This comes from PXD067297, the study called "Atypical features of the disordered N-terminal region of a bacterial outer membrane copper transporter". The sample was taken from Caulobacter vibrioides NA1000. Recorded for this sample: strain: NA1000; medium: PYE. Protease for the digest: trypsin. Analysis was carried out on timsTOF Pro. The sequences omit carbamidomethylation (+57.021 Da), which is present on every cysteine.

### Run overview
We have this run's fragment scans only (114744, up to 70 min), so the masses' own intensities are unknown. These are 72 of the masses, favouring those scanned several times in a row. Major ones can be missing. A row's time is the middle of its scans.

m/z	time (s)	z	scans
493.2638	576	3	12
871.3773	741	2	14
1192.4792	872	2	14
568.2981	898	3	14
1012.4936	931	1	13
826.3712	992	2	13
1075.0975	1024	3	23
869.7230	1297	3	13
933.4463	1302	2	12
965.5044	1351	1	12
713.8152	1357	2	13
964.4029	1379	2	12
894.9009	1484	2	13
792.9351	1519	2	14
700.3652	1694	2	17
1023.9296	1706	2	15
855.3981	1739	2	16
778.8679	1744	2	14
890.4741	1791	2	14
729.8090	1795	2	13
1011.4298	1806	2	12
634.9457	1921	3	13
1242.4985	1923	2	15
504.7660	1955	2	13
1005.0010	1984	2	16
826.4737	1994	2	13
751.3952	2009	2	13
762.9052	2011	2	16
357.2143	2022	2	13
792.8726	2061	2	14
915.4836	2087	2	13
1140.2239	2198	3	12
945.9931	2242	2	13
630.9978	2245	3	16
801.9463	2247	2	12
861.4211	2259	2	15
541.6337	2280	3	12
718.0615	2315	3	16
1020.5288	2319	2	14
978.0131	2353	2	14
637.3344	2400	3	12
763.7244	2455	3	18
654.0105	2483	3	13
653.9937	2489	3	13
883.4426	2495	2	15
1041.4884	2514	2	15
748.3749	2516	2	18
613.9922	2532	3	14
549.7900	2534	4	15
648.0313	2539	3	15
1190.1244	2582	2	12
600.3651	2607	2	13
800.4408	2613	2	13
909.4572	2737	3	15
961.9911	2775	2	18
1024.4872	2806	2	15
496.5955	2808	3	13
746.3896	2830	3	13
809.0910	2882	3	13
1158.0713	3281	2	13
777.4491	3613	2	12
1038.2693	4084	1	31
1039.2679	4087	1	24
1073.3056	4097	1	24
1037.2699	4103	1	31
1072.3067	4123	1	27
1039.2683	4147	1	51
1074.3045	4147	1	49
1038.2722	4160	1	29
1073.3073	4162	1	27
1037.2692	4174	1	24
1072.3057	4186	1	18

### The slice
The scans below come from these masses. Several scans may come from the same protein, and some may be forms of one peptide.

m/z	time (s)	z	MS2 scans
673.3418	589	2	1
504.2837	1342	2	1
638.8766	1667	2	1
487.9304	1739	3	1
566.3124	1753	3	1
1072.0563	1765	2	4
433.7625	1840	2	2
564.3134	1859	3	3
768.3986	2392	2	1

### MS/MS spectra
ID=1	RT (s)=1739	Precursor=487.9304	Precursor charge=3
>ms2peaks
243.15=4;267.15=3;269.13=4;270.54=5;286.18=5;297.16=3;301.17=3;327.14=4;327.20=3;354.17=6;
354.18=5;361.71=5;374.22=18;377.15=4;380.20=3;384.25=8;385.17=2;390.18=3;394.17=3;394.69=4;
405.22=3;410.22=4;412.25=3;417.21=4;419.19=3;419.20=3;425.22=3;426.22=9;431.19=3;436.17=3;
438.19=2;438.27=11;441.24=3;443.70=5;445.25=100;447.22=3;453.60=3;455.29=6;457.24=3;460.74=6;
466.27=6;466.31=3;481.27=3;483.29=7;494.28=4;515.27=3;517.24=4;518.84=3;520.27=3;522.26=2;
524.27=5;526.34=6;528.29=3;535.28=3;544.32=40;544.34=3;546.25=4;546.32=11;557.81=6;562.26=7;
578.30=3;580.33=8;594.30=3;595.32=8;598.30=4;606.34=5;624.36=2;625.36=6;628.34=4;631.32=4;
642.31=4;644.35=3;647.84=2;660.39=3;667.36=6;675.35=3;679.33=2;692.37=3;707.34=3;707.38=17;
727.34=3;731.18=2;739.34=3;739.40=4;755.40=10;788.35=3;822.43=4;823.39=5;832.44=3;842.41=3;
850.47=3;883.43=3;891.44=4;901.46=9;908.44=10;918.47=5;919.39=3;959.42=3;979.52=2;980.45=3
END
Putative IDs:
1. LQGLAASNYVAAQR (99%)
Peaks accounted for:
374.22	y3
412.25	b4
445.25	y4
466.27	b5-NH3
483.29	b5
544.32	y5
707.38	y6
755.40	b8
891.44	y8-NH3
901.46	b9-NH3
908.44	y8
918.47	b9

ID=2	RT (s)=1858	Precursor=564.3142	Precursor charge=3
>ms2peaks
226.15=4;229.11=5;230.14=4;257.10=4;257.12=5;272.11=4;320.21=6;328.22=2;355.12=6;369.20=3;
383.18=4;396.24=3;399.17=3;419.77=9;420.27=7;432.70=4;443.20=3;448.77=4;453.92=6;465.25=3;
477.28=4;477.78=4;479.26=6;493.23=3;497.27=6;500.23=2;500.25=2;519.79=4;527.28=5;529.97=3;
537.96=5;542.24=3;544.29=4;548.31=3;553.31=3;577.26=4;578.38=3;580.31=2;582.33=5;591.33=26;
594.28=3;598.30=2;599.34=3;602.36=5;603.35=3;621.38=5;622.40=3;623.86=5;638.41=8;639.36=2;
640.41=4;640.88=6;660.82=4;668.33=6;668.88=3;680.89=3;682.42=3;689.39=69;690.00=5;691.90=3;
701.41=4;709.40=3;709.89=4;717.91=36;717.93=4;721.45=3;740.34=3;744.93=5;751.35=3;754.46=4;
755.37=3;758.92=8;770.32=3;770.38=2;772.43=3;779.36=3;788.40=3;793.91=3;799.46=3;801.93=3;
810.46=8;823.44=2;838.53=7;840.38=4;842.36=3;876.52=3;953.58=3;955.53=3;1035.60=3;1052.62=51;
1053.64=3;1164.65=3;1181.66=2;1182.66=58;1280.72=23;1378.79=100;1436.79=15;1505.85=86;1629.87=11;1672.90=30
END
Putative IDs:
1. ANAGPVEVDTVPLRPR (99%)
Peaks accounted for:
257.12	b3
419.77	y7++
477.28	y8++
477.78	y8++ iso1
582.33	y10-H2O++
591.33	y10++
621.38	y5-NH3
638.41	y5
640.88	y11++
680.89	y12-NH3++
689.39	y12++
709.40	y13-NH3++
717.91	y13++
758.92	b15++
801.93	y15-NH3++
810.46	y15++
838.53	y7
1035.60	y9-NH3
1052.62	y9
1164.65	y10-NH3
1181.66	y10
1280.72	y11
1505.85	y14

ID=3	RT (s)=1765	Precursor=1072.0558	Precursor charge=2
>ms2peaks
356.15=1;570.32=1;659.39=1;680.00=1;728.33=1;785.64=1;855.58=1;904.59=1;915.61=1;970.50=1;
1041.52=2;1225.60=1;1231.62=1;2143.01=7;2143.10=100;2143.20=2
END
Putative IDs:
1. KLEAAAAQEEPSPYAAIAQGK (60%)
2. other (40%)
Peaks accounted for:
570.32	y6-NH3
970.50	b19++
1041.52	b10
1225.60	b12
1231.62	y12
2143.10	parent

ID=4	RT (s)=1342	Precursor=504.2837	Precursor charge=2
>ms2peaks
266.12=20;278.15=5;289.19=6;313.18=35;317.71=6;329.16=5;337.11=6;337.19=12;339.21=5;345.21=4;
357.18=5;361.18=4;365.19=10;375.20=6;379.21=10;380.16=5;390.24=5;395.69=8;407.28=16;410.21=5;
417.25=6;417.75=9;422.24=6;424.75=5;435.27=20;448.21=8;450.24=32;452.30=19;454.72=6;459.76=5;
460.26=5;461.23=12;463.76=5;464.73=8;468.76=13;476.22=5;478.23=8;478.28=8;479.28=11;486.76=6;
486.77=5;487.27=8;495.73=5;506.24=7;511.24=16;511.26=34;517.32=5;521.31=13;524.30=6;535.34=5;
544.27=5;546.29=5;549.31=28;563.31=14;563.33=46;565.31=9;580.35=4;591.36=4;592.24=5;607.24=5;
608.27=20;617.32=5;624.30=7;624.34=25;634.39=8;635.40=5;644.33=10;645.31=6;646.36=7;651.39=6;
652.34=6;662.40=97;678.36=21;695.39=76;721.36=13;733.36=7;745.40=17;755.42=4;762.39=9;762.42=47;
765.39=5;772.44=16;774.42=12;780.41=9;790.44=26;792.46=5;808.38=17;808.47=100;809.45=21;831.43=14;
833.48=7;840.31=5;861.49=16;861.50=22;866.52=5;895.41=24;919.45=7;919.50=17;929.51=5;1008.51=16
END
Putative IDs:
1. AQLALHQVQ (99%)
Peaks accounted for:
313.18	b3
357.18	y3-NH3
365.19	int. HQV
379.21	int. LHQ
422.24	b8-H2O++
435.27	int. LALH
450.24	int. ALHQ
468.76	y8++
478.28	int. LHQV
511.26	y4
624.34	y5
678.36	y6-NH3
695.39	y6
745.40	b7-NH3
762.42	b7
808.47	y7
861.49	b8
919.50	y8-NH3

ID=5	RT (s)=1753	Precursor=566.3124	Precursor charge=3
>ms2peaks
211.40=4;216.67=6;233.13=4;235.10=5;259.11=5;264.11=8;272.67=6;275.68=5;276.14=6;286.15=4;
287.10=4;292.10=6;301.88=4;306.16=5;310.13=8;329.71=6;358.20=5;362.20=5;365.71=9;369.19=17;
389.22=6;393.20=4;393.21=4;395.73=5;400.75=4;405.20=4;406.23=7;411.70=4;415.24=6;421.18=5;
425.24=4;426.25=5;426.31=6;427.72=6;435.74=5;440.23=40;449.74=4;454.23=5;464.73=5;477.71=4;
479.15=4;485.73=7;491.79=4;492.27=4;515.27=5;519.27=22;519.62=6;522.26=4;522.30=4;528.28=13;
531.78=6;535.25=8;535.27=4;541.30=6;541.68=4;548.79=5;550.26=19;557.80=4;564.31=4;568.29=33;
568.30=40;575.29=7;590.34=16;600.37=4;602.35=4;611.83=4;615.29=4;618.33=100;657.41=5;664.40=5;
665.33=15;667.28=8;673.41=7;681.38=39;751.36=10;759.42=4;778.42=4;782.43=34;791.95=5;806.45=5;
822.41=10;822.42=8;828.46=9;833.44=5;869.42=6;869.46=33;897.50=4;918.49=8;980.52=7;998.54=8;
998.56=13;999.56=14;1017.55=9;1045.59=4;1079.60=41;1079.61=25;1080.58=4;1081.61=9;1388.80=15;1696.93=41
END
Putative IDs:
1. NGHPLVPLSTLQAGHR (99%)
Peaks accounted for:
276.14	y5-NH3++
292.10	b3-NH3
358.20	b7++
369.19	y3
406.23	b8-NH3++
440.23	y4
449.74	b9-NH3++
519.27	b5
531.78	y10-NH3++
568.29	y5
590.34	a6
618.33	b6
681.38	y6
782.43	y7
791.95	y15++
828.46	b8
869.46	y8
897.50	b9-H2O
998.54	b10-H2O
1079.60	y10
1388.80	y13
1696.93	parent

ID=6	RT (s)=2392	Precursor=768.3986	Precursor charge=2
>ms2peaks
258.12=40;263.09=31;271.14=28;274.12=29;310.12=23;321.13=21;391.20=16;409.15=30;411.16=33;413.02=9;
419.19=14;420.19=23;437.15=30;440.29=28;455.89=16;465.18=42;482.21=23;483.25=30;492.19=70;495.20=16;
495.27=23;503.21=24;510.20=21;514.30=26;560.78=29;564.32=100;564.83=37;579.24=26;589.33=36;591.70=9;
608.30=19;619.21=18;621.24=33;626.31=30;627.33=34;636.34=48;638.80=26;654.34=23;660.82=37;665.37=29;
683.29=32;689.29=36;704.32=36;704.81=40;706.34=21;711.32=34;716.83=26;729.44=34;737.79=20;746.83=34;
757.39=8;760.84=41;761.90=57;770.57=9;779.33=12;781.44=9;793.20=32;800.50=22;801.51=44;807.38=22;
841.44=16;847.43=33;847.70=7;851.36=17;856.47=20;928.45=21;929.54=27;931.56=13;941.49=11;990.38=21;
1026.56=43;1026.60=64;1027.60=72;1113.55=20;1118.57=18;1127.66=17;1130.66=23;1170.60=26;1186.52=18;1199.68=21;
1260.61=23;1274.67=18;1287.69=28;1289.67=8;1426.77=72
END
Putative IDs:
1. TFCTPEANTLILR (90%)
Peaks accounted for:
409.15	b3
482.21	a4
492.19	b4-H2O
510.20	b4
564.32	y10++
800.50	y7
929.54	y8
1026.60	y9
1027.60	y9 iso1
1127.66	y10
1287.69	y11

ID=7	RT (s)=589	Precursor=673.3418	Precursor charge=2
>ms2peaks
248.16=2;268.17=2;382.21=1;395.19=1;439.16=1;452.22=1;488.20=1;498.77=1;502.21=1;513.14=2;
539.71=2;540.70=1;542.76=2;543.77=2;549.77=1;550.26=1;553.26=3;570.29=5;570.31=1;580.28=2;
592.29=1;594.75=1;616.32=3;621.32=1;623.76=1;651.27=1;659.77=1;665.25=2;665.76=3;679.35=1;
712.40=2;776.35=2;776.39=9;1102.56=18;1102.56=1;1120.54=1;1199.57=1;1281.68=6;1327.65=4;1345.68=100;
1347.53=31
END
Putative IDs:
1. DKPTQPVAGGM(+15.99)TK (99%)
Peaks accounted for:
248.16	y2
395.19	y3
452.22	y4
549.77	b11++
550.26	b11++ iso1
553.26	b5-NH3
570.29	b5
580.28	y6
679.35	y7
712.40	y8-CH4SO
776.39	y8
1102.56	y11
1199.57	b12
1345.68	parent

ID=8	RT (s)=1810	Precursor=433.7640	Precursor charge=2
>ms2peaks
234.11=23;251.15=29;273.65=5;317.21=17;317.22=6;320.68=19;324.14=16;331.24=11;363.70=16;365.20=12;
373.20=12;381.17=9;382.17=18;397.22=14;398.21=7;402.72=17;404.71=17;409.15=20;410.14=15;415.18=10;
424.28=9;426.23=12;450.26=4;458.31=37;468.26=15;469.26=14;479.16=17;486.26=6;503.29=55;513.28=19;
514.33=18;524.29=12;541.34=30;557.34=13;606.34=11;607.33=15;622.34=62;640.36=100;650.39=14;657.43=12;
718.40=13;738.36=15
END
Putative IDs:
1. LIHWGLK (95%)
Peaks accounted for:
317.21	y3
320.68	y5++
486.26	y4-NH3
503.29	y4
607.33	b5
640.36	y5

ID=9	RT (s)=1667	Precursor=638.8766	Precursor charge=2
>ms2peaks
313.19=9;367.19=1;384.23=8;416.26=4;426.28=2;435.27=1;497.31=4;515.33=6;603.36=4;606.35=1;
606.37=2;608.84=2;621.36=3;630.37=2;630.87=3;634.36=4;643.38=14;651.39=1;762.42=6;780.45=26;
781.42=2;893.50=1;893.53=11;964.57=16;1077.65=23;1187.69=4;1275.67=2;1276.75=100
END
Compared with scan 4, the neutral mass is about 269.19 Da heavier. Shared peaks include that scan's b3 and b7. Shifted by that mass, divided by the ion's charge: that scan's y4 to 780.45 (y6 here), y5 to 893.53 (y7 here), y6 to 964.57 (y8 here), y7 to 1077.65 (y9 here), y8++ to 603.36 (y10++ here).
Putative IDs:
1. AQLALHQVQLR (99%)
Peaks accounted for:
313.19	b3
367.19	b4-NH3
384.23	b4
416.26	y3
435.27	int. LALH
497.31	b5
515.33	y4
603.36	y10++
606.37	a6
630.37	parent-NH3++
630.87	parent-NH3++ iso1
634.36	b6
643.38	y5
762.42	b7
780.45	y6
893.53	y7
964.57	y8
1077.65	y9
1276.75	parent

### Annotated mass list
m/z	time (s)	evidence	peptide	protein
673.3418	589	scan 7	DKPTQPVAGGM(+15.99)TK	Multidrug resistance efflux pump (A0A0H3CA08)
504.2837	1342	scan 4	AQLALHQVQ	Multidrug resistance efflux pump (A0A0H3CA08)
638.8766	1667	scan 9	AQLALHQVQLR	Multidrug resistance efflux pump (A0A0H3CA08)
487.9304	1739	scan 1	LQGLAASNYVAAQR	Multidrug resistance efflux pump (A0A0H3CA08)
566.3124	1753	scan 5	NGHPLVPLSTLQAGHR	Uncharacterized protein (A0A0H3C6S5)
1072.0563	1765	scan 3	KLEAAAAQEEPSPYAAIAQGK (uncertain)	Multidrug resistance efflux pump (A0A0H3CA08), if the peptide is right
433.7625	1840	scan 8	LIHWGLK	Uncharacterized protein (A0A0H3C6S5)
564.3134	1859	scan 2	ANAGPVEVDTVPLRPR	Uncharacterized protein (A0A0H3C6S5)
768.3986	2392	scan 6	TFCTPEANTLILR	Uncharacterized protein (A0A0H3C6S5)

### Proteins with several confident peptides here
- Scans 1, 4, 7 and 9: 4 peptides of Multidrug resistance efflux pump (CCNA_02174, A0A0H3CA08). These scans cover residues 116-126, 135-148 and 320-332 of its 334 residues. Scan 3 may belong here too.
- Scans 2, 5, 6 and 8: 4 peptides of Uncharacterized protein (CCNA_00906, A0A0H3C6S5). These scans cover residues 85-104, 118-133 and 251-266 of its 304 residues.